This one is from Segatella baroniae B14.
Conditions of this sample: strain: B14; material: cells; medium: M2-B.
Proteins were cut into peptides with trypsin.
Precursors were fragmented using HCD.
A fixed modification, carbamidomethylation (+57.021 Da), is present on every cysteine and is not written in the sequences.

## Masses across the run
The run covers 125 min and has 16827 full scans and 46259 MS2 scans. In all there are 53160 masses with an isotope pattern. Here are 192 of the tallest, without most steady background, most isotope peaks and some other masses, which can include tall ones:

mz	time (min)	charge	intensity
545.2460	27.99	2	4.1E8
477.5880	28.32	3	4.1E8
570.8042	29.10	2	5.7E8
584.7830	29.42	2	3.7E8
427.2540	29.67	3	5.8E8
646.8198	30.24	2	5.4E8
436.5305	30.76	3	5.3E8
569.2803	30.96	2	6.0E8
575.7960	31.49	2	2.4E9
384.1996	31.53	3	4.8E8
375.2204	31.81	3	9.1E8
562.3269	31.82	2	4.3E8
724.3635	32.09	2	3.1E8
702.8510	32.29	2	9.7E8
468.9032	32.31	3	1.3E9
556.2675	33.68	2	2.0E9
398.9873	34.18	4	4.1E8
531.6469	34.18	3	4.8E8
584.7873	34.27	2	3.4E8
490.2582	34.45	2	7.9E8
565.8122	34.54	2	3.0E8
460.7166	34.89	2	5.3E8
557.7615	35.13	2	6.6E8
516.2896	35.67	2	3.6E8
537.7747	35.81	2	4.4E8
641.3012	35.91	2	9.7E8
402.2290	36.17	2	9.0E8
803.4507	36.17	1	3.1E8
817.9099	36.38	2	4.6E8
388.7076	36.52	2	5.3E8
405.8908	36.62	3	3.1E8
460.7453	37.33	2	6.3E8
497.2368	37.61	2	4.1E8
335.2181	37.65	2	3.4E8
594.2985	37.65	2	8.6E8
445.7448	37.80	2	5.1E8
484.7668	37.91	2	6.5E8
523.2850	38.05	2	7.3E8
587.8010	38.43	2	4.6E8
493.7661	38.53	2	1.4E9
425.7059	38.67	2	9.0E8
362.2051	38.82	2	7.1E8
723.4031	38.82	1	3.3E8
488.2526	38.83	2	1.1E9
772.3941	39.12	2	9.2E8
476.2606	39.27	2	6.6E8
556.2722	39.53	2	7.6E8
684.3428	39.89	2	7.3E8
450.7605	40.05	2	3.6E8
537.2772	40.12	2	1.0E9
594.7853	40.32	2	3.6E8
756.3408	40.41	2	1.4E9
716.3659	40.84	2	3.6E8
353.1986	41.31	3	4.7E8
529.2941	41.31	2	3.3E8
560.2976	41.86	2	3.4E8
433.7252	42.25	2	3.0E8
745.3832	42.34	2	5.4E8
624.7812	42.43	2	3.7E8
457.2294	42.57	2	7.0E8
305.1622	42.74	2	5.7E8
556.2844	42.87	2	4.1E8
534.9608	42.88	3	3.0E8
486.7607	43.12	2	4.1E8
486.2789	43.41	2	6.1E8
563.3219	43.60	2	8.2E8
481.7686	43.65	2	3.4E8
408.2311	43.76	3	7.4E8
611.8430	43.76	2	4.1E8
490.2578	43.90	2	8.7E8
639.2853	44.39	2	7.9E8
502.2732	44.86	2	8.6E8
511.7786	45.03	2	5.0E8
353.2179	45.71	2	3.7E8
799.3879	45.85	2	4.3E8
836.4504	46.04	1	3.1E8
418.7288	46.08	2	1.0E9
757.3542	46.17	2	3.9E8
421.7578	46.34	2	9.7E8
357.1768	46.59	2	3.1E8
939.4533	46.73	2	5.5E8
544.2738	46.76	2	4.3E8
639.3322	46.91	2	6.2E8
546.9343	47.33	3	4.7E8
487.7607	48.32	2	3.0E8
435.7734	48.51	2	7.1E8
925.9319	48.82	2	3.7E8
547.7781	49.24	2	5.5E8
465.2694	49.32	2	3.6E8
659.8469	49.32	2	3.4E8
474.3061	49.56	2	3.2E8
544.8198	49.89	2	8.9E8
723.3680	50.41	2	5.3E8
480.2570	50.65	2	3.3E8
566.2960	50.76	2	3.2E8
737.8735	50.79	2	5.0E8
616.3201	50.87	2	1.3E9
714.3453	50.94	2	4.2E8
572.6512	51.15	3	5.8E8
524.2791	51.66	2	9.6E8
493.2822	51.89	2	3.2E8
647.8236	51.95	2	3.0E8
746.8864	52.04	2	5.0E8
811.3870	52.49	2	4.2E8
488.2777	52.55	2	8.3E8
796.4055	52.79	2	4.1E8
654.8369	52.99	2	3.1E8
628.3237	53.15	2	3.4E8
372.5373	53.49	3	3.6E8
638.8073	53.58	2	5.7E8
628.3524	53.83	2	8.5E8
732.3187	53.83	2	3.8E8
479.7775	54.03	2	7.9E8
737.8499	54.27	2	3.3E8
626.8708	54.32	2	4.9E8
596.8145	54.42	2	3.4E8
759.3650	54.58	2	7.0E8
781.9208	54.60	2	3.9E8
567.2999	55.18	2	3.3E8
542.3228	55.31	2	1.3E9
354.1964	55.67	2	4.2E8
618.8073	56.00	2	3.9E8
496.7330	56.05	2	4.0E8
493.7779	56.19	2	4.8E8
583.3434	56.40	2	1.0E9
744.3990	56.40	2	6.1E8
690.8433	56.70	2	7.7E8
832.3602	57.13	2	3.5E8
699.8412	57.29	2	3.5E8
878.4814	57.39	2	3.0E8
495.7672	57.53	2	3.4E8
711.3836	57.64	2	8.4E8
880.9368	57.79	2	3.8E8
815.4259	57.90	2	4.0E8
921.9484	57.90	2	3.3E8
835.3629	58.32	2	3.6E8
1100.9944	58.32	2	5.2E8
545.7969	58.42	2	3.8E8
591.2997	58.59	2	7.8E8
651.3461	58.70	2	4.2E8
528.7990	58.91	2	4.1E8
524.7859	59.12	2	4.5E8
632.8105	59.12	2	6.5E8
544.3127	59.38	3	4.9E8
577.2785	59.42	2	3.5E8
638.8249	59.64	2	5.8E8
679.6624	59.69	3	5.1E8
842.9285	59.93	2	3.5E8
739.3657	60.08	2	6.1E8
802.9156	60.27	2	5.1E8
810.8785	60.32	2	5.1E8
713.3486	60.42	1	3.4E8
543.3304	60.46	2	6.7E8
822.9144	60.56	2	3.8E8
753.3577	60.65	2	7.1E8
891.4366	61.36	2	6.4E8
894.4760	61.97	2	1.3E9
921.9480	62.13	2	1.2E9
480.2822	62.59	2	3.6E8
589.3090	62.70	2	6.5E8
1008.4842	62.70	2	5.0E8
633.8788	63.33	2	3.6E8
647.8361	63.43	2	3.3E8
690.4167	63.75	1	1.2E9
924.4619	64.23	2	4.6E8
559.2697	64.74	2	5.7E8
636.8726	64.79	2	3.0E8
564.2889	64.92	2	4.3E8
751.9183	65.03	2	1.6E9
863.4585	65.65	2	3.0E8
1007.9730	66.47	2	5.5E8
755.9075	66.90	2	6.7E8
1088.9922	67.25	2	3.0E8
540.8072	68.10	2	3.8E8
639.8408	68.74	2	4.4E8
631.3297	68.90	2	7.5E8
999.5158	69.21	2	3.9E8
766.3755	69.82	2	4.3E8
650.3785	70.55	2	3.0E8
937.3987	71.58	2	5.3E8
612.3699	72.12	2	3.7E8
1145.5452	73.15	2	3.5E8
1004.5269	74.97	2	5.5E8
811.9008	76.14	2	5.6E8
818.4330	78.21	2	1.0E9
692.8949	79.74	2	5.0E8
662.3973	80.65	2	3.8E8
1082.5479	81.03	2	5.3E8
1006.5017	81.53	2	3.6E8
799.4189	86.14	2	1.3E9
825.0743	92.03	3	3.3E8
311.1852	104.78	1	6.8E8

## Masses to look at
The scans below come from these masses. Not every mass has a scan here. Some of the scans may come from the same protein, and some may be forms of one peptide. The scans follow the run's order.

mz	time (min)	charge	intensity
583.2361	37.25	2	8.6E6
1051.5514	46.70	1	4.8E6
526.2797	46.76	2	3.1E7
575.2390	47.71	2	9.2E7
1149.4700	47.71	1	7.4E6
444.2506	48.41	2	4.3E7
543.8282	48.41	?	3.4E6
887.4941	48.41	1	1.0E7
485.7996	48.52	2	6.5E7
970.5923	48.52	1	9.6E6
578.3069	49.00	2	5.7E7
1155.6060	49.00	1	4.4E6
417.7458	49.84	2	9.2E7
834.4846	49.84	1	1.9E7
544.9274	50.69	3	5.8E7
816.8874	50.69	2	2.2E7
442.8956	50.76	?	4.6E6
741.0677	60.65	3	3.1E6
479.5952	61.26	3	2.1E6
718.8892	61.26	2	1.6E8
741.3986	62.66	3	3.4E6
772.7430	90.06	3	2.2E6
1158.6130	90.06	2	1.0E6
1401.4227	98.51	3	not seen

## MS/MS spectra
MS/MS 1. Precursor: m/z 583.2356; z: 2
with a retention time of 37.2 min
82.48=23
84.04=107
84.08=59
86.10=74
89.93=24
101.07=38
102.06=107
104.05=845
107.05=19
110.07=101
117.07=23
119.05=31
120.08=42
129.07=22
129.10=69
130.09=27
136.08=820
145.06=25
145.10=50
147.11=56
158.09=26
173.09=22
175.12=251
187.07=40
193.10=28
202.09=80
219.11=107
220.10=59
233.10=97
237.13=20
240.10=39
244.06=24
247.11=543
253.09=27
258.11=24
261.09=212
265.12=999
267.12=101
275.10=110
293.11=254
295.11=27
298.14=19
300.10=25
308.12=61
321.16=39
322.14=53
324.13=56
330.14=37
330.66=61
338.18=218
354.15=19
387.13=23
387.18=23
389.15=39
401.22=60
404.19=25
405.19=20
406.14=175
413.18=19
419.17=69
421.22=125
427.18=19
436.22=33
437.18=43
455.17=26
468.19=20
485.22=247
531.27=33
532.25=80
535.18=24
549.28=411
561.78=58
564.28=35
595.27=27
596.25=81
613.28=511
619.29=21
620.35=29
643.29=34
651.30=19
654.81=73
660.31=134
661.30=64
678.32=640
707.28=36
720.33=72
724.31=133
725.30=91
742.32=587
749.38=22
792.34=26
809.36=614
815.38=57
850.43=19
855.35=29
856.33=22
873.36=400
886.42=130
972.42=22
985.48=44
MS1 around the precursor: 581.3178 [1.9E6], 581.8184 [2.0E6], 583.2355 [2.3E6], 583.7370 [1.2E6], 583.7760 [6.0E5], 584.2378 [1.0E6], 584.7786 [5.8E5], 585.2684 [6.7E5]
Matched peaks: 175.12 is y1 +R, 338.18 is y2 +Y, 485.22 is y3 +M[Oxidation], 613.28 is y4 +Q, 742.32 is y5 +E, 873.36 is y6 +M, 437.18 is y6++, 293.11 is b2 +EY, 158.09 is y1-NH3, 321.16 is y2-NH3, 421.22 is y3-CH4SO, 468.19 is y3-NH3, 549.28 is y4-CH4SO, 595.27 is y4-H2O, 596.25 is y4-NH3, 678.32 is y5-CH4SO, 724.31 is y5-H2O, 809.36 is y6-CH4SO, 855.35 is y6-H2O, 856.33 is y6-NH3, 405.19 is y6-CH4SO++, 972.42 is y7-CH4SO, 275.10 is b2-H2O, 406.14 is b3-H2O, 535.18 is b4-H2O, 102.06 is a1, 265.12 is a2, 233.10 is internal ME-CO, 240.10 is internal EQ-H2O, 258.11 is internal EQ, 261.09 is internal ME, 267.12 is internal YM-CO, 295.11 is internal YM, 389.15 is internal MEQ, 84.04 is E-H2O immonium, 101.07 is Q immonium, 104.05 is M immonium, 136.08 is Y immonium
Candidates, best first:
1) EYMEQM[Oxidation]YR (prob. 99%)
Protein: Fructose-1,6-bisphosphate aldolase, class II (fba, D8E032, Segatella baroniae)

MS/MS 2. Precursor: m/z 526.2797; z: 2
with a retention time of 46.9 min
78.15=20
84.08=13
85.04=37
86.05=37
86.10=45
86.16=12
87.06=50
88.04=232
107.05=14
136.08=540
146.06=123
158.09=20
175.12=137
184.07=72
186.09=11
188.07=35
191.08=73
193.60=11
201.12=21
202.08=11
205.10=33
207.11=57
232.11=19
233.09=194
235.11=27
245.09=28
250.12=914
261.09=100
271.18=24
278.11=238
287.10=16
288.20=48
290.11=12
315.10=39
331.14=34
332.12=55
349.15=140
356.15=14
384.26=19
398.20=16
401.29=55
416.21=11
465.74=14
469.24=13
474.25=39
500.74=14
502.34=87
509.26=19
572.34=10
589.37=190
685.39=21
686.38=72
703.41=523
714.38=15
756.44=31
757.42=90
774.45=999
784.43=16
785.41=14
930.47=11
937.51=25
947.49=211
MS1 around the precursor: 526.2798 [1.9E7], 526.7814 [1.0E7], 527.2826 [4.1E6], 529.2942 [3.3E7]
Matched peaks: 175.12 is y1 +R, 288.20 is y2 +L, 401.29 is y3 +L, 502.34 is y4 +T, 589.37 is y5 +S, 703.41 is y6 +N, 774.45 is y7 +A, 937.51 is y8 +Y, 278.11 is b2 +NY, 349.15 is b3 +A, 158.09 is y1-NH3, 271.18 is y2-NH3, 384.26 is y3-NH3, 572.34 is y5-NH3, 685.39 is y6-H2O, 686.38 is y6-NH3, 756.44 is y7-H2O, 757.42 is y7-NH3, 261.09 is b2-NH3, 331.14 is b3-H2O, 332.12 is b3-NH3, 87.06 is a1, 250.12 is a2, 184.07 is internal NS-H2O, 186.09 is internal AN, 202.08 is internal NS, 207.11 is internal YA-CO, 235.11 is internal YA, 416.21 is internal NSTL, 86.10 is L/I immonium, 136.08 is Y immonium
Candidates, best first:
1) NYANSTLLR (prob. 99%)
Protein: Fructose-1,6-bisphosphate aldolase, class II (fba, D8E032, Segatella baroniae)

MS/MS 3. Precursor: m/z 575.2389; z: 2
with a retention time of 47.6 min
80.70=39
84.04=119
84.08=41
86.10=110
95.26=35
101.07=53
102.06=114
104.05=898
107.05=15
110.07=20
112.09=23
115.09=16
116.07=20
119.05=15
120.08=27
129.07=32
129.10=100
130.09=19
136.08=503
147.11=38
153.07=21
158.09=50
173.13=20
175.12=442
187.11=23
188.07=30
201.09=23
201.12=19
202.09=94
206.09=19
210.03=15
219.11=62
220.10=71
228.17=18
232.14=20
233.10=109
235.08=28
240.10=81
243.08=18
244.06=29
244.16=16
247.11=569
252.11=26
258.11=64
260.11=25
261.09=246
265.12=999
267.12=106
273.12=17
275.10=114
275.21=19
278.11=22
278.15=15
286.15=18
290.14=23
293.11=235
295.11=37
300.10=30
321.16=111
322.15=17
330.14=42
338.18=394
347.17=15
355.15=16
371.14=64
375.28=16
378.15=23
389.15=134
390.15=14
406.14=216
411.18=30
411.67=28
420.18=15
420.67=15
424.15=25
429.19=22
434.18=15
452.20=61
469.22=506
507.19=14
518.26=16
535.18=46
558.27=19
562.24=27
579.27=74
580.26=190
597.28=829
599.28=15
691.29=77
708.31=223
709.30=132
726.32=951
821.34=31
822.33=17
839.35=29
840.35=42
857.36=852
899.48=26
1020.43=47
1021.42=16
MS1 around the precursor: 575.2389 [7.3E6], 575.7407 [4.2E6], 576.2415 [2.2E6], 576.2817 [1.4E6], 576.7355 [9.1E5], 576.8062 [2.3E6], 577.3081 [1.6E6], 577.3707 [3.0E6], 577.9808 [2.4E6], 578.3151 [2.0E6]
Against scan 1, the neutral mass is about 15.99 Da lighter. Shared peaks include scan 1's b2, y1 and y2. Shifted by that mass, divided by the ion's charge: scan 1's y3 to 469.22, y4 to 597.28, y5 to 726.32, y6 to 857.36, y6++ to 429.19.
Matched peaks: 175.12 is y1 +R, 338.18 is y2 +Y, 469.22 is y3 +M, 597.28 is y4 +Q, 726.32 is y5 +E, 857.36 is y6 +M, 429.19 is y6++, 1020.43 is y7 +Y, 293.11 is b2 +EY, 424.15 is b3 +M, 158.09 is y1-NH3, 321.16 is y2-NH3, 452.20 is y3-NH3, 579.27 is y4-H2O, 580.26 is y4-NH3, 708.31 is y5-H2O, 709.30 is y5-NH3, 355.15 is y5-NH3++, 839.35 is y6-H2O, 840.35 is y6-NH3, 420.18 is y6-H2O++, 420.67 is y6-NH3++, 275.10 is b2-H2O, 406.14 is b3-H2O, 535.18 is b4-H2O, 102.06 is a1, 265.12 is a2, 233.10 is internal ME-CO, 240.10 is internal EQ-H2O, 243.08 is internal ME-H2O, 258.11 is internal EQ, 260.11 is internal QM, 261.09 is internal ME, 267.12 is internal YM-CO, 295.11 is internal YM, 371.14 is internal MEQ-H2O, 389.15 is internal MEQ, 84.04 is E-H2O immonium, 101.07 is Q immonium, 104.05 is M immonium, 112.09 is R-NH3 immonium, 136.08 is Y immonium
Candidates, best first:
1) EYMEQMYR (prob. 99%)
Protein: Fructose-1,6-bisphosphate aldolase, class II (fba, D8E032, Segatella baroniae)

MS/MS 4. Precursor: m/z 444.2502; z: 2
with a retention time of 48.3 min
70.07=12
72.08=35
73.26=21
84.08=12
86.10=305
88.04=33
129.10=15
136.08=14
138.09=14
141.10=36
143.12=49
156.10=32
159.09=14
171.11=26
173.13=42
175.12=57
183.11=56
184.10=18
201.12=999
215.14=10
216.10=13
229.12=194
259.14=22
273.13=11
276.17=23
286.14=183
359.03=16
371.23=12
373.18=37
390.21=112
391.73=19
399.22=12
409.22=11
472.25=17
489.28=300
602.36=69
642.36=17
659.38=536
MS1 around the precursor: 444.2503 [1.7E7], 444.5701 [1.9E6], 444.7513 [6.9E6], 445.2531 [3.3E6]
Matched peaks: 175.12 is y1 +R, 276.17 is y2 +T, 390.21 is y3 +N, 489.28 is y4 +V, 602.36 is y5 +L, 659.38 is y6 +G, 229.12 is b2 +DL, 286.14 is b3 +G, 399.22 is b4 +L, 259.14 is y2-NH3, 373.18 is y3-NH3, 472.25 is y4-NH3, 642.36 is y6-NH3, 88.04 is a1, 201.12 is a2, 371.23 is a4, 143.12 is internal LG-CO, 171.11 is internal LG, 216.10 is internal NT, 72.08 is V immonium, 86.10 is L/I immonium
Candidates, best first:
1) DLGLVNTR (prob. 99%)
Protein: Fructose-1,6-bisphosphate aldolase, class II (fba, D8E032, Segatella baroniae)

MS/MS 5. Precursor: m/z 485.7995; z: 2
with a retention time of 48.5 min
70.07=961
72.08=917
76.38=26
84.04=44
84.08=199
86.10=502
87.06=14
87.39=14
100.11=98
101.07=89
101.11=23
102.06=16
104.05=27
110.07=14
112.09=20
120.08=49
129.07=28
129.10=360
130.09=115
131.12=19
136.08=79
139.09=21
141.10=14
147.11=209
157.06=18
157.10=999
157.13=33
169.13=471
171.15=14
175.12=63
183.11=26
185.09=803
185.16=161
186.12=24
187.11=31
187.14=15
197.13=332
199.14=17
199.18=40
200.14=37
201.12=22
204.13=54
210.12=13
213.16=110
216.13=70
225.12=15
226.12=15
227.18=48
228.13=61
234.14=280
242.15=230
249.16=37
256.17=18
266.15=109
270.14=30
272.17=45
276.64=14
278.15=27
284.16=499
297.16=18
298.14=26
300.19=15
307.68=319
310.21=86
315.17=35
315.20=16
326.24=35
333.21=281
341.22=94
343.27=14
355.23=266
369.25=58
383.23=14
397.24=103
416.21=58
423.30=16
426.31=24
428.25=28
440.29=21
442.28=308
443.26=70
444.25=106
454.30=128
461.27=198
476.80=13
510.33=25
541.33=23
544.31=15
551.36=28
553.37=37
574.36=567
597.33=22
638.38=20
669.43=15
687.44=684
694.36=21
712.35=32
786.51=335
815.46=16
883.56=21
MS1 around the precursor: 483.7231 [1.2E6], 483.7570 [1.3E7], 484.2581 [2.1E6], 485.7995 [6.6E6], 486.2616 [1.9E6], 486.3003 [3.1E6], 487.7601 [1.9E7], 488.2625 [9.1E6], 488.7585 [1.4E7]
Matched peaks: 147.11 is y1 +K, 234.14 is y2 +S, 333.21 is y3 +V, 461.27 is y4 +Q, 574.36 is y5 +I, 687.44 is y6 +I, 786.51 is y7 +V, 883.56 is y8 +P, 442.28 is y8++, 185.09 is b2 +SP, 284.16 is b3 +V, 397.24 is b4 +I, 510.33 is b5 +I, 638.38 is b6 +Q, 129.10 is y1-H2O, 130.09 is y1-NH3, 216.13 is y2-H2O, 315.20 is y3-H2O, 443.26 is y4-H2O, 444.25 is y4-NH3, 669.43 is y6-H2O, 266.15 is b3-H2O, 157.10 is a2, 256.17 is a3, 369.25 is a4, 476.80 is precursor-H2O++, 169.13 is internal PV-CO, 185.16 is internal VI-CO, 187.11 is internal VS, 197.13 is internal PV, 199.18 is internal II-CO, 200.14 is internal QV-CO, 213.16 is internal VI, 227.18 is internal II, 228.13 is internal QV, 242.15 is internal IQ, 297.16 is internal QVS-H2O, 310.21 is internal PVI, 315.17 is internal QVS, 326.24 is internal VII, 341.22 is internal IQV, 355.23 is internal IIQ, 423.30 is internal PVII, 428.25 is internal IQVS, 454.30 is internal VIIQ, 551.36 is internal PVIIQ, 70.07 is P immonium, 72.08 is V immonium, 84.04 is Q-NH3 immonium, 84.08 is K-NH3 immonium, 86.10 is L/I immonium, 101.07 is Q immonium, 101.11 is K immonium
Candidates, best first:
1) SPVIIQVSK (prob. 99%)
Protein: Fructose-1,6-bisphosphate aldolase, class II (fba, D8E032, Segatella baroniae)

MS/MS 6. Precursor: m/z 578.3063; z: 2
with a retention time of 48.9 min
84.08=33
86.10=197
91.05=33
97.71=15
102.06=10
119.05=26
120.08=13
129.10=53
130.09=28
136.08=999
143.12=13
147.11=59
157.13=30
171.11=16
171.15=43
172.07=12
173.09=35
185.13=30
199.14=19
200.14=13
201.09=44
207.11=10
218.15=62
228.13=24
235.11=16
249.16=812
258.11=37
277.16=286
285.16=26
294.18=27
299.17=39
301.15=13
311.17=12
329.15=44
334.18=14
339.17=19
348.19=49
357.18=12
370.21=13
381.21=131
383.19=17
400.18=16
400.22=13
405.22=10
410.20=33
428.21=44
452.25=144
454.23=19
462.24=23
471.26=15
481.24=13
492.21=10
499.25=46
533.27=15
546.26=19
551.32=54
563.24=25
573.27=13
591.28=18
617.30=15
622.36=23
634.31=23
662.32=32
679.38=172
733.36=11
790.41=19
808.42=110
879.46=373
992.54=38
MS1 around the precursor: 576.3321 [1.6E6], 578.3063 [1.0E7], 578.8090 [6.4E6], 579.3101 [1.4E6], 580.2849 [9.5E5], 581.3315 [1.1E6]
Matched peaks: 147.11 is y1 +K, 218.15 is y2 +A, 381.21 is y3 +Y, 452.25 is y4 +A, 551.32 is y5 +V, 622.36 is y6 +A, 679.38 is y7 +G, 808.42 is y8 +E, 879.46 is y9 +A, 992.54 is y10 +L, 277.16 is b2 +YL, 348.19 is b3 +A, 129.10 is y1-H2O, 130.09 is y1-NH3, 200.14 is y2-H2O, 790.41 is y8-H2O, 249.16 is a2, 143.12 is internal AV-CO, 157.13 is internal LA-CO, 171.11 is internal AV, 173.09 is internal AE-CO, 185.13 is internal LA, 201.09 is internal AE, 207.11 is internal AY-CO, 228.13 is internal GAV, 235.11 is internal AY, 258.11 is internal AEG, 299.17 is internal GAVA, 329.15 is internal AEGA, 334.18 is internal VAY, 357.18 is internal EGAV, 405.22 is internal AVAY, 84.08 is K-NH3 immonium, 86.10 is L/I immonium, 102.06 is E immonium, 136.08 is Y immonium
Candidates, best first:
1) YLAEGAVAYAK (prob. 99%)
Protein: Fructose-1,6-bisphosphate aldolase, class II (fba, D8E032, Segatella baroniae)

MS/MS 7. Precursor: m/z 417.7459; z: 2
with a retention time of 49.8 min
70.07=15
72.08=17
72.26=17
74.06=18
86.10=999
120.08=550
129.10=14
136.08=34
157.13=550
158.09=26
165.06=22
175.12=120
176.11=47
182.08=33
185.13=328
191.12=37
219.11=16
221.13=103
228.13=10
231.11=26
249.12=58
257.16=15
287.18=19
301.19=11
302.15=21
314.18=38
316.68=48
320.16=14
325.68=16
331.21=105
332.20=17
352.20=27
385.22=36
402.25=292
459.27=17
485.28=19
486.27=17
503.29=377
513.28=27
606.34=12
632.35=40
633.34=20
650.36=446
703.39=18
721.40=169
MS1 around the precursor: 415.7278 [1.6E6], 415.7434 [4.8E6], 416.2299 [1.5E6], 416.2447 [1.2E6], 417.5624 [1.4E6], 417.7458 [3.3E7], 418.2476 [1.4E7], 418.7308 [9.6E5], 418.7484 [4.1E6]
Matched peaks: 175.12 is y1 +R, 331.21 is y3 +GV, 402.25 is y4 +A, 503.29 is y5 +T, 650.36 is y6 +F, 325.68 is y6++, 721.40 is y7 +A, 185.13 is b2 +LA, 158.09 is y1-NH3, 257.16 is y2-NH3, 385.22 is y4-NH3, 485.28 is y5-H2O, 632.35 is y6-H2O, 316.68 is y6-H2O++, 703.39 is y7-H2O, 352.20 is y7-H2O++, 486.27 is b5-H2O, 157.13 is a2, 191.12 is internal AF-CO, 219.11 is internal AF, 221.13 is internal FT-CO, 228.13 is internal AGV, 231.11 is internal FT-H2O, 249.12 is internal FT, 302.15 is internal AFT-H2O, 320.16 is internal AFT, 72.08 is V immonium, 74.06 is T immonium, 86.10 is L/I immonium, 120.08 is F immonium
Candidates, best first:
1) LAFTAGVR (prob. 99%)
Protein: Fructose-1,6-bisphosphate aldolase, class II (fba, D8E032, Segatella baroniae)

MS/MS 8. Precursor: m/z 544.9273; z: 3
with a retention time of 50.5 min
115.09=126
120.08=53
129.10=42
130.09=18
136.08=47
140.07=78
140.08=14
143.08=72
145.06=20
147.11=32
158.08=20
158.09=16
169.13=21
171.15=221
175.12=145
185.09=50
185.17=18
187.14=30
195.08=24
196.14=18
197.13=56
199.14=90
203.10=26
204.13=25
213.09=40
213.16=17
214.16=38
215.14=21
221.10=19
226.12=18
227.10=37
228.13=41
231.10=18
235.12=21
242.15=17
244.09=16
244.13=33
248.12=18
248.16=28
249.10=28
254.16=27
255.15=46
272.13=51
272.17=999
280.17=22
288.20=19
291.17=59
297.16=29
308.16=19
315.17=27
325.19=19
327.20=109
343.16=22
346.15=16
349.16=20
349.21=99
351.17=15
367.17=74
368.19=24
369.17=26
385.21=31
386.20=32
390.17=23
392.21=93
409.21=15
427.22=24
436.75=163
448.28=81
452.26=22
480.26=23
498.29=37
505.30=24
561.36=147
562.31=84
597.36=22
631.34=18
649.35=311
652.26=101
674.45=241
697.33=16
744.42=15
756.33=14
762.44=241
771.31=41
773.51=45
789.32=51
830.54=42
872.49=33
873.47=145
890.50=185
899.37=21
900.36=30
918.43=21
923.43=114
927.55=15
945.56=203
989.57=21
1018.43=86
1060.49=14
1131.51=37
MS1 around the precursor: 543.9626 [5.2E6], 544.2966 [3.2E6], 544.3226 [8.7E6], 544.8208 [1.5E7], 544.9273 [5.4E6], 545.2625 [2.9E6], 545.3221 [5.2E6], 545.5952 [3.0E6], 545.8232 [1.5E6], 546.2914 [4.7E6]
Matched peaks: 175.12 is y1 +R, 272.17 is y2 +P, 697.33 is y5 +YFD, 923.43 is y7 +PE, 1060.49 is y8 +H, 231.10 is b2 +ET, 158.09 is y1-NH3, 254.16 is y2-H2O, 255.15 is y2-NH3, 213.09 is b2-H2O, 427.22 is b4-H2O, 918.43 is b8-H2O, 203.10 is a2, 349.16 is internal TQH-H2O, 367.17 is internal TQH, 390.17 is internal PEY, 480.26 is internal LTQH, 652.26 is internal PEYFD, 120.08 is F immonium, 136.08 is Y immonium
Candidates, best first:
1) ETLTQHPEYFDPR (prob. 99%)
Protein: Fructose-1,6-bisphosphate aldolase, class II (fba, D8E032, Segatella baroniae)
Another precursor seems to contribute: VVQISGLTSGK, charge 2, m/z 544.82; its peaks: 147.11 is y1, 199.14 is b2, 204.13 is y2, 291.17 is y3, 327.20 is b3, 392.21 is y4, 505.30 is y5, 649.35 is y7, 762.44 is y8, 890.50 is y9, 989.57 is y10

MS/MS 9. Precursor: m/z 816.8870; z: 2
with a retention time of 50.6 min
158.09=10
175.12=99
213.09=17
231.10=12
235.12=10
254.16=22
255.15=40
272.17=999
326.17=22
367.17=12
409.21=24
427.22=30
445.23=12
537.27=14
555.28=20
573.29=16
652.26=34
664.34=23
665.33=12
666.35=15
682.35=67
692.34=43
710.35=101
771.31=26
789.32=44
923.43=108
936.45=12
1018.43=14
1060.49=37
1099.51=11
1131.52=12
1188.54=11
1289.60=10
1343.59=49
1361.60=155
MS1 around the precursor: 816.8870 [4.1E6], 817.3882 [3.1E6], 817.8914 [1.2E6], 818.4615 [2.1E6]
The same neutral mass as scan 8, in a different charge state and at about the same time. Recurring here: scan 8's b2, y1, y2, y7 and y8.
Matched peaks: 175.12 is y1 +R, 272.17 is y2 +P, 923.43 is y7, 1060.49 is y8 +H, 1188.54 is y9 +Q, 1289.60 is y10 +T, 231.10 is b2 +ET, 445.23 is b4 +LT, 573.29 is b5 +Q, 710.35 is b6 +H, 936.45 is b8 +PE, 1099.51 is b9 +Y, 1361.60 is b11 +FD, 158.09 is y1-NH3, 254.16 is y2-H2O, 255.15 is y2-NH3, 213.09 is b2-H2O, 326.17 is b3-H2O, 427.22 is b4-H2O, 555.28 is b5-H2O, 692.34 is b6-H2O, 1343.59 is b11-H2O, 682.35 is a6, 235.12 is internal HP, 367.17 is internal TQH, 652.26 is internal PEYFD
Candidates, best first:
1) ETLTQHPEYFDPR (prob. 99%)
Protein: Fructose-1,6-bisphosphate aldolase, class II (fba, D8E032, Segatella baroniae)

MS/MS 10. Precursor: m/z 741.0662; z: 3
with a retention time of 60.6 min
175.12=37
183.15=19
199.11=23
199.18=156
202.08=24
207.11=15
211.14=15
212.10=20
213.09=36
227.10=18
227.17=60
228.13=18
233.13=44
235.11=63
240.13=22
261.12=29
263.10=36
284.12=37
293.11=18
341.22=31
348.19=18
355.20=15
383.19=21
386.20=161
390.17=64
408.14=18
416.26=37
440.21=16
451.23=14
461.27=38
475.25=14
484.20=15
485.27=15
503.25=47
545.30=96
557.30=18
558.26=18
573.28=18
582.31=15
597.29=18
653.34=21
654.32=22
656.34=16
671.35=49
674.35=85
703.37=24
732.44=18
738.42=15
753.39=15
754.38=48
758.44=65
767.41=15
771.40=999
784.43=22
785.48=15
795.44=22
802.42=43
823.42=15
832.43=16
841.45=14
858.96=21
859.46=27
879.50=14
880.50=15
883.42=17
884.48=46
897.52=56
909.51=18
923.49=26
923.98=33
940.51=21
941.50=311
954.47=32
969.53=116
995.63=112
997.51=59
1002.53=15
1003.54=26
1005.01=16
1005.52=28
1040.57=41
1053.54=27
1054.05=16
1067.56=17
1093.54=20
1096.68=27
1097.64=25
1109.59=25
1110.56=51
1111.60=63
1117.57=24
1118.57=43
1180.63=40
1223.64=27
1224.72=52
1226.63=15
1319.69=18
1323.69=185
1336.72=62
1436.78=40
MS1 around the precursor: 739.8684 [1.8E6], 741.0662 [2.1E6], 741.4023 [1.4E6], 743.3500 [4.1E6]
Matched peaks: 175.12 is y1 +R, 416.26 is y3 +QL, 545.30 is y4 +E, 674.35 is y5 +E, 771.40 is y6 +P, 386.20 is y6++, 884.48 is y7 +I, 941.50 is y8 +G, 1040.57 is y9 +V, 1111.60 is y10 +A, 1226.63 is y11 +D, 1323.69 is y12 +P, 1436.78 is y13 +L, 940.51 is y18++, 997.51 is y19++ +N, 1054.05 is y20++ +I, 227.17 is b2 +II, 341.22 is b3 +N, 656.34 is b7, 784.43 is b8 +K, 897.52 is b9 +L, 1109.59 is b11 +PD, 1180.63 is b12 +A, 1336.72 is b14 +VG, 753.39 is y6-H2O, 754.38 is y6-NH3, 923.49 is y8-H2O, 653.34 is y12-H2O++, 767.41 is b8-NH3, 879.50 is b9-H2O, 582.31 is b12-NH3++, 1319.69 is b14-NH3, 199.18 is a2, 183.15 is internal LP-CO, 199.11 is internal PE-CO, 202.08 is internal NS, 211.14 is internal LP, 213.09 is internal PD, 227.10 is internal PE, 228.13 is internal IN, 284.12 is internal PDA, 440.21 is internal PDAVG, 484.20 is internal PEEQ, 597.29 is internal PEEQL, 880.50 is b9-H2O iso1
Candidates, best first:
1) IINSNGGKLPDAVGIPEEQLR via the M+1 peak (prob. 90%)
Protein: Fructose-1,6-bisphosphate aldolase, class II (fba, D8E032, Segatella baroniae)

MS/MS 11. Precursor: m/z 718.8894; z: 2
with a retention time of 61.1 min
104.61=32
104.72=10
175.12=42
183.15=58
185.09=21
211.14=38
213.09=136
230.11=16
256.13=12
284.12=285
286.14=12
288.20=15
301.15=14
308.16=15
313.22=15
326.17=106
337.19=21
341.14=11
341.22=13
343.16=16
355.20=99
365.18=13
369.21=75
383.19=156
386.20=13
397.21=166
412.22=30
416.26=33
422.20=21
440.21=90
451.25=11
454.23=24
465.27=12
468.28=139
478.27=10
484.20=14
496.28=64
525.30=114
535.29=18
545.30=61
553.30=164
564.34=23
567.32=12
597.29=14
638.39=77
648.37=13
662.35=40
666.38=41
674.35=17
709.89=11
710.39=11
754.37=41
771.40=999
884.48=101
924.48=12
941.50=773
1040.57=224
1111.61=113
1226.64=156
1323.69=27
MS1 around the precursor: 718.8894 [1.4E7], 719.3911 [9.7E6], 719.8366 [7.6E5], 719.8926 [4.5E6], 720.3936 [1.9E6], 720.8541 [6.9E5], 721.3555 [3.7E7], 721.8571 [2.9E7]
Matched peaks: 175.12 is y1 +R, 288.20 is y2 +L, 416.26 is y3 +Q, 545.30 is y4 +E, 674.35 is y5 +E, 771.40 is y6 +P, 386.20 is y6++, 884.48 is y7 +I, 941.50 is y8 +G, 1040.57 is y9 +V, 1111.61 is y10 +A, 1226.64 is y11 +D, 1323.69 is y12 +P, 662.35 is y12++, 211.14 is b2 +LP, 326.17 is b3 +D, 397.21 is b4 +A, 496.28 is b5 +V, 553.30 is b6 +G, 666.38 is b7 +I, 754.37 is y6-NH3, 924.48 is y8-NH3, 308.16 is b3-H2O, 478.27 is b5-H2O, 535.29 is b6-H2O, 648.37 is b7-H2O, 183.15 is a2, 369.21 is a4, 468.28 is a5, 525.30 is a6, 638.39 is a7, 709.89 is precursor-H2O++, 185.09 is internal PD-CO, 213.09 is internal PD, 284.12 is internal PDA, 286.14 is internal DAV, 341.22 is internal AVGI, 343.16 is internal DAVG, 383.19 is internal PDAV, 440.21 is internal PDAVG, 484.20 is internal PEEQ, 597.29 is internal PEEQL, 710.39 is precursor-H2O++ iso1
Candidates, best first:
1) LPDAVGIPEEQLR (prob. 99%)
Protein: Fructose-1,6-bisphosphate aldolase, class II (fba, D8E032, Segatella baroniae)

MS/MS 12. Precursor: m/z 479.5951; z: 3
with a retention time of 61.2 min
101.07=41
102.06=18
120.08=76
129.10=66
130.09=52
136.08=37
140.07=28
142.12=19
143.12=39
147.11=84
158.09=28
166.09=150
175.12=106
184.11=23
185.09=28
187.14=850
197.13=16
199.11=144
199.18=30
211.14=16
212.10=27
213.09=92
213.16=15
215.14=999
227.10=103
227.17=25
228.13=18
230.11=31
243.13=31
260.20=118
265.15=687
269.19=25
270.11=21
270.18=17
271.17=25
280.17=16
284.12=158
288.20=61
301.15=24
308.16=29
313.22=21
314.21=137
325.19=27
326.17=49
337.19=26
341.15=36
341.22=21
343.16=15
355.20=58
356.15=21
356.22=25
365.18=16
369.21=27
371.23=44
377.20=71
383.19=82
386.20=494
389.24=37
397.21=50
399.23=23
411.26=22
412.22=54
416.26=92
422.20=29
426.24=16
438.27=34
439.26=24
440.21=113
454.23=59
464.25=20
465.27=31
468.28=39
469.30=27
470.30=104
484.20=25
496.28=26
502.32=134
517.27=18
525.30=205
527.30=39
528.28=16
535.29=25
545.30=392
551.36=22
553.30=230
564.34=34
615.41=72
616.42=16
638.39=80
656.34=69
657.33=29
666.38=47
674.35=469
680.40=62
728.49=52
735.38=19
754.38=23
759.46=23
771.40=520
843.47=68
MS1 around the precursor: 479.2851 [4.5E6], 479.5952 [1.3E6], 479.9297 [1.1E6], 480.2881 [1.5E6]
Same neutral mass as scan 11, in a different charge state and at about the same time. Recurring here: that scan's b7, y1, y2, y3, y4, y5, y6 and y6++.
Matched peaks: 175.12 is y1 +R, 288.20 is y2 +L, 416.26 is y3 +Q, 545.30 is y4 +E, 674.35 is y5 +E, 771.40 is y6 +P, 386.20 is y6++, 211.14 is b2 +LP, 326.17 is b3 +D, 397.21 is b4 +A, 496.28 is b5 +V, 553.30 is b6 +G, 666.38 is b7 +I, 158.09 is y1-NH3, 271.17 is y2-NH3, 399.23 is y3-NH3, 527.30 is y4-H2O, 656.34 is y5-H2O, 754.38 is y6-NH3, 377.20 is y6-H2O++, 308.16 is b3-H2O, 535.29 is b6-H2O, 369.21 is a4, 468.28 is a5, 525.30 is a6, 228.13 is internal AVG, 270.18 is internal VGI, 284.12 is internal PDA, 341.22 is internal AVGI, 343.16 is internal DAVG, 356.15 is internal PEE, 383.19 is internal PDAV, 440.21 is internal PDAVG, 484.20 is internal PEEQ, 101.07 is Q immonium, 102.06 is E immonium
Candidates, best first:
1) LPDAVGIPEEQLR (prob. 99%)
Protein: Fructose-1,6-bisphosphate aldolase, class II (fba, D8E032, Segatella baroniae)
Another precursor seems to contribute: QTLIIEIK, charge 2, m/z 479.30; its peaks: 147.11 is y1, 230.11 is b2, 260.20 is y2, 389.24 is y3, 502.32 is y4, 615.41 is y5, 728.49 is y6

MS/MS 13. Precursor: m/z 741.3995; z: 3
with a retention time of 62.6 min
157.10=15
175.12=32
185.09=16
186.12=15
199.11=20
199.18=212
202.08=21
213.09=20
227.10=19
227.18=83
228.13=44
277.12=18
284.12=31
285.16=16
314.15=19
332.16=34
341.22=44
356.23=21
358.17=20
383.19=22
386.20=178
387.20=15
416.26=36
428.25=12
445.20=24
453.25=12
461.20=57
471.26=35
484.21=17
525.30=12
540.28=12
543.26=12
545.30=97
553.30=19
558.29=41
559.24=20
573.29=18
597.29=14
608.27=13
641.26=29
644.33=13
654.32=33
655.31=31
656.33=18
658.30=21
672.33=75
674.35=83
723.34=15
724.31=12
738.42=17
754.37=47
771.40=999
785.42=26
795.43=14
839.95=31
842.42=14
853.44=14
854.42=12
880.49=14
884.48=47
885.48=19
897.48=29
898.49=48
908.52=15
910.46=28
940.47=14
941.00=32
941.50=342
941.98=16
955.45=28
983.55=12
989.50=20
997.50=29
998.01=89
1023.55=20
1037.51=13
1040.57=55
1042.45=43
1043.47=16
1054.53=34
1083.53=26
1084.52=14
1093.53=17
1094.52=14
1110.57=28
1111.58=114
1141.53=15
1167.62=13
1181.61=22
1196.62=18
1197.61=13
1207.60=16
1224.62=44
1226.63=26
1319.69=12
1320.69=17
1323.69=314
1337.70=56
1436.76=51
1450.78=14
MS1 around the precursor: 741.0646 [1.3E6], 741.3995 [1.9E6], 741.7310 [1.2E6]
Matched peaks: 175.12 is y1 +R, 416.26 is y3 +QL, 545.30 is y4 +E, 674.35 is y5 +E, 771.40 is y6 +P, 386.20 is y6++, 884.48 is y7 +I, 941.50 is y8 +G, 471.26 is y8++, 1040.57 is y9 +V, 1226.63 is y11 +DA, 1323.69 is y12 +P, 1436.76 is y13 +L, 839.95 is y16++ +GGK, 897.48 is y17++ +N[Deamidated], 998.01 is y19++ +NS, 227.18 is b2 +II, 341.22 is b3 +N, 428.25 is b4 +S, 785.42 is b8, 898.49 is b9 +L, 1110.57 is b11 +PD, 1181.61 is b12 +A, 1337.70 is b14 +VG, 1450.78 is b15 +I, 656.33 is y5-H2O, 754.37 is y6-NH3, 1023.55 is y9-NH3, 989.50 is y19-NH3++, 880.49 is b9-H2O, 1319.69 is b14-H2O, 1320.69 is b14-NH3, 199.18 is a2, 157.10 is internal VG, 185.09 is internal PD-CO, 186.12 is internal GK, 199.11 is internal PE-CO, 202.08 is internal NS, 213.09 is internal PD, 227.10 is internal PE, 228.13 is internal IN, 284.12 is internal PDA, 356.23 is internal GGKL, 358.17 is internal N[Deamidated]GGK, 383.19 is internal PDAV, 484.21 is internal PEEQ, 553.30 is internal PDAVGI, 597.29 is internal PEEQL, 1111.58 is b11 iso1
Candidates, best first:
1) IINSN[Deamidated]GGKLPDAVGIPEEQLR via the M+1 peak (prob. 90%)
Protein: Fructose-1,6-bisphosphate aldolase, class II (fba, D8E032, Segatella baroniae)

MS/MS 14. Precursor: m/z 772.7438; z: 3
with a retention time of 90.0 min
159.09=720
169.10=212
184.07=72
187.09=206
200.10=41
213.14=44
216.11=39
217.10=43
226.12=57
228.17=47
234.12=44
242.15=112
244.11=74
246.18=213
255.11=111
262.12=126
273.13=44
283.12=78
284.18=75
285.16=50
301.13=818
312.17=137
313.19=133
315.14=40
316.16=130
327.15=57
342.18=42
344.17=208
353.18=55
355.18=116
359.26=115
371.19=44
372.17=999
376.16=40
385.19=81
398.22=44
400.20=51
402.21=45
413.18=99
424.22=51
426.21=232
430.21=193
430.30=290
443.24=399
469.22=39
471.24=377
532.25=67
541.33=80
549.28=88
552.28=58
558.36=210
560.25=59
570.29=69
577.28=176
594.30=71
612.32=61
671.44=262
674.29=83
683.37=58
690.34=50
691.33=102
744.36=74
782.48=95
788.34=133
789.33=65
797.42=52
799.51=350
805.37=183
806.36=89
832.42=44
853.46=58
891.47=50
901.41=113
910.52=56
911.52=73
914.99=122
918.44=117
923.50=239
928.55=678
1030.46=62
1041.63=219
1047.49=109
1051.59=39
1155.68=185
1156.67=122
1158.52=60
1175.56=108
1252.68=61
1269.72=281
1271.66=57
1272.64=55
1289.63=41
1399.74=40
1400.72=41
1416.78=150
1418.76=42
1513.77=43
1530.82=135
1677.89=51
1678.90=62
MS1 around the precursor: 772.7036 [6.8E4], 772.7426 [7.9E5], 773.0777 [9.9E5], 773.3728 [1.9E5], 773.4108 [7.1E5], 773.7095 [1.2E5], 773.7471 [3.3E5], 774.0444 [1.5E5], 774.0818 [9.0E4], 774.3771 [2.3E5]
Matched peaks: 246.18 is y2 +VK, 359.26 is y3 +I, 430.30 is y4 +A, 558.36 is y5 +Q, 671.44 is y6 +L, 799.51 is y7 +Q, 928.55 is y8 +E, 1041.63 is y9 +L, 1155.68 is y10 +N, 1269.72 is y11 +N, 1416.78 is y12 +F, 1530.82 is y13 +N, 1677.89 is y14 +F, 923.50 is y16++ +PA, 301.13 is b3 +GGW, 372.17 is b4 +A, 471.24 is b5 +V, 1047.49 is b10, 228.17 is y2-H2O, 541.33 is y5-NH3, 782.48 is y7-NH3, 911.52 is y8-NH3, 1252.68 is y11-NH3, 1399.74 is y12-NH3, 914.99 is y16-NH3++, 283.12 is b3-H2O, 273.13 is a3, 344.17 is a4, 443.24 is a5, 169.10 is internal PA, 200.10 is internal QA, 216.11 is internal GW-CO, 234.12 is internal FN-CO, 242.15 is internal QL, 244.11 is internal GW, 262.12 is internal FN, 313.19 is internal LQA, 315.14 is internal GWA, 316.16 is internal PAF, 342.18 is internal NNL, 353.18 is internal LEQ-H2O, 371.19 is internal LEQ, 376.16 is internal NFN, 430.21 is internal PAFN, 577.28 is internal PAFNF, 159.09 is W immonium, 1678.90 is y14 iso1
Candidates, best first:
1) GGWAVPAFNFNNLEQLQAIVK (prob. 99%)
Protein: Fructose-1,6-bisphosphate aldolase, class II (fba, D8E032, Segatella baroniae)

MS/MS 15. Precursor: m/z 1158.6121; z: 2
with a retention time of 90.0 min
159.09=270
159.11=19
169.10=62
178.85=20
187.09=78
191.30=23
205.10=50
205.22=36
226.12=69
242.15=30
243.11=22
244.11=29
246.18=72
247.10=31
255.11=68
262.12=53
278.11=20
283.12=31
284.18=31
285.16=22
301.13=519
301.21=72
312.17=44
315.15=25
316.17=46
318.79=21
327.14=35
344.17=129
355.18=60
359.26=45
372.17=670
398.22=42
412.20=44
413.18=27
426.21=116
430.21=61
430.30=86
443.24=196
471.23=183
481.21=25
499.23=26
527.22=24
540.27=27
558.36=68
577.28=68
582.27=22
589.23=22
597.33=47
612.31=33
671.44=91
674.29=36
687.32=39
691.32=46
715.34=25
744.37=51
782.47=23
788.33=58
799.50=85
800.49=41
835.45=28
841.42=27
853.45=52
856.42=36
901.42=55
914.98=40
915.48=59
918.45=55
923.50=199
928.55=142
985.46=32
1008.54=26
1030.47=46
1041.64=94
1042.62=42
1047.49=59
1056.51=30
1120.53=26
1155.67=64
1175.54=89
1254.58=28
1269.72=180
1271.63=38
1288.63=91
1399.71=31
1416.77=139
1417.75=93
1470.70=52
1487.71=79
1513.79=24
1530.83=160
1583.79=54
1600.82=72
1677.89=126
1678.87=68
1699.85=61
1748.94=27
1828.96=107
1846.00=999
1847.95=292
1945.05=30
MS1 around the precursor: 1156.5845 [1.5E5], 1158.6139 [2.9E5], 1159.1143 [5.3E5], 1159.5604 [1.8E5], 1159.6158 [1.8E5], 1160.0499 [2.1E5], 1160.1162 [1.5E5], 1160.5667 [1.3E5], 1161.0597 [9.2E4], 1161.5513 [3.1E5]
The same neutral mass as scan 14, at another charge and at about the same time. Shared peaks include scan 14's y8, y9, y10, y11, y12, y13, y14 and y16++.
Matched peaks: 246.18 is y2 +VK, 359.26 is y3 +I, 430.30 is y4 +A, 558.36 is y5 +Q, 671.44 is y6 +L, 799.50 is y7 +Q, 928.55 is y8 +E, 1041.64 is y9 +L, 1155.67 is y10 +N, 1269.72 is y11 +N, 1416.77 is y12 +F, 1530.83 is y13 +N, 1677.89 is y14 +F, 1748.94 is y15 +A, 1846.00 is y16 +P, 923.50 is y16++, 1945.05 is y17 +V, 1008.54 is y18++ +A, 301.13 is b3 +GGW, 372.17 is b4 +A, 471.23 is b5 +V, 1047.49 is b10, 782.47 is y7-NH3, 1513.79 is y13-NH3, 1828.96 is y16-NH3, 914.98 is y16-NH3++, 283.12 is b3-H2O, 1030.47 is b10-NH3, 344.17 is a4, 443.24 is a5, 169.10 is internal PA, 242.15 is internal QL, 244.11 is internal GW, 262.12 is internal FN, 315.15 is internal GWA, 316.17 is internal PAF, 430.21 is internal PAFN, 577.28 is internal PAFNF, 691.32 is internal PAFNFN, 159.09 is W immonium, 915.48 is y16-NH3++ iso1
Candidates, best first:
1) GGWAVPAFNFNNLEQLQAIVK (prob. 99%)
Protein: Fructose-1,6-bisphosphate aldolase, class II (fba, D8E032, Segatella baroniae)

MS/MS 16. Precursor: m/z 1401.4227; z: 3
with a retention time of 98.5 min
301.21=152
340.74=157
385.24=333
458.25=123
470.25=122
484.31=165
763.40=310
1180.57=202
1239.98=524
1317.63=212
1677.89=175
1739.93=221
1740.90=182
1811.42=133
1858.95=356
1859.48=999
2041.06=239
Matched peaks: 763.40 is y6, 1180.57 is y11, 1317.63 is y12 +H, 1739.93 is y16, 2041.06 is y19 +PGF, 1858.95 is y35++, 385.24 is b4, 484.31 is b5 +V
Candidates, best first:
1) TGLLVPPPLAFDVLAGVEEQLPGFPIVLHGSSSVPQEYVK via the M+2 peak (prob. 50%)
2) TGLLVPPPLAFDVLAGVEEQ[Deamidated]LPGFPIVLHGSSSVPQEYVK via the M+1 peak (prob. 10%)
Protein: Fructose-1,6-bisphosphate aldolase, class II (fba, D8E032, Segatella baroniae), if the peptide is right

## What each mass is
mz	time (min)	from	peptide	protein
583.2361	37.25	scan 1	EYMEQM[Oxidation]YR	fba
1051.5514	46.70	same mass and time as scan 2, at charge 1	NYANSTLLR	fba
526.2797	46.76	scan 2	NYANSTLLR	fba
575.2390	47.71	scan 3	EYMEQMYR	fba
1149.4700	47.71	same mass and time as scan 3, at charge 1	EYMEQMYR	fba
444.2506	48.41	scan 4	DLGLVNTR	fba
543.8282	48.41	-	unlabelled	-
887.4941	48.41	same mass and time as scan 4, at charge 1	DLGLVNTR	fba
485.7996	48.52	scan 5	SPVIIQVSK	fba
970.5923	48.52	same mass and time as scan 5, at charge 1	SPVIIQVSK	fba
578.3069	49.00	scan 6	YLAEGAVAYAK	fba
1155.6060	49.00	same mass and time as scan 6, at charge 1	YLAEGAVAYAK	fba
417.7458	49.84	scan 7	LAFTAGVR	fba
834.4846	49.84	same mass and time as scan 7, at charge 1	LAFTAGVR	fba
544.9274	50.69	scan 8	ETLTQHPEYFDPR	fba
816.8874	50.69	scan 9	ETLTQHPEYFDPR	fba
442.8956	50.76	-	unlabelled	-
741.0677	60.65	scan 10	IINSNGGKLPDAVGIPEEQLR via the M+1 peak	fba
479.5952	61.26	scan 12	LPDAVGIPEEQLR	fba
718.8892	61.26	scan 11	LPDAVGIPEEQLR	fba
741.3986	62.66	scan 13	IINSN[Deamidated]GGKLPDAVGIPEEQLR via the M+1 peak	fba
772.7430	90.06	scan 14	GGWAVPAFNFNNLEQLQAIVK	fba
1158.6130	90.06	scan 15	GGWAVPAFNFNNLEQLQAIVK	fba
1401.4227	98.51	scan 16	TGLLVPPPLAFDVLAGVEEQLPGFPIVLHGSSSVPQEYVK via the M+2 peak (only a guess)	fba, if the peptide is right

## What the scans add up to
- Scans 1, 2, 3, 4, 5, 6, 7, 8, 9, 10, 11, 12, 13, 14 and 15: 10 peptides of Fructose-1,6-bisphosphate aldolase, class II (fba, D8E032, Segatella baroniae). These scans cover residues 7-14, 23-43, 50-58, 62-81, 247-267, 285-305 and 313-320 of its 337 residues. Scan 16 may belong here too.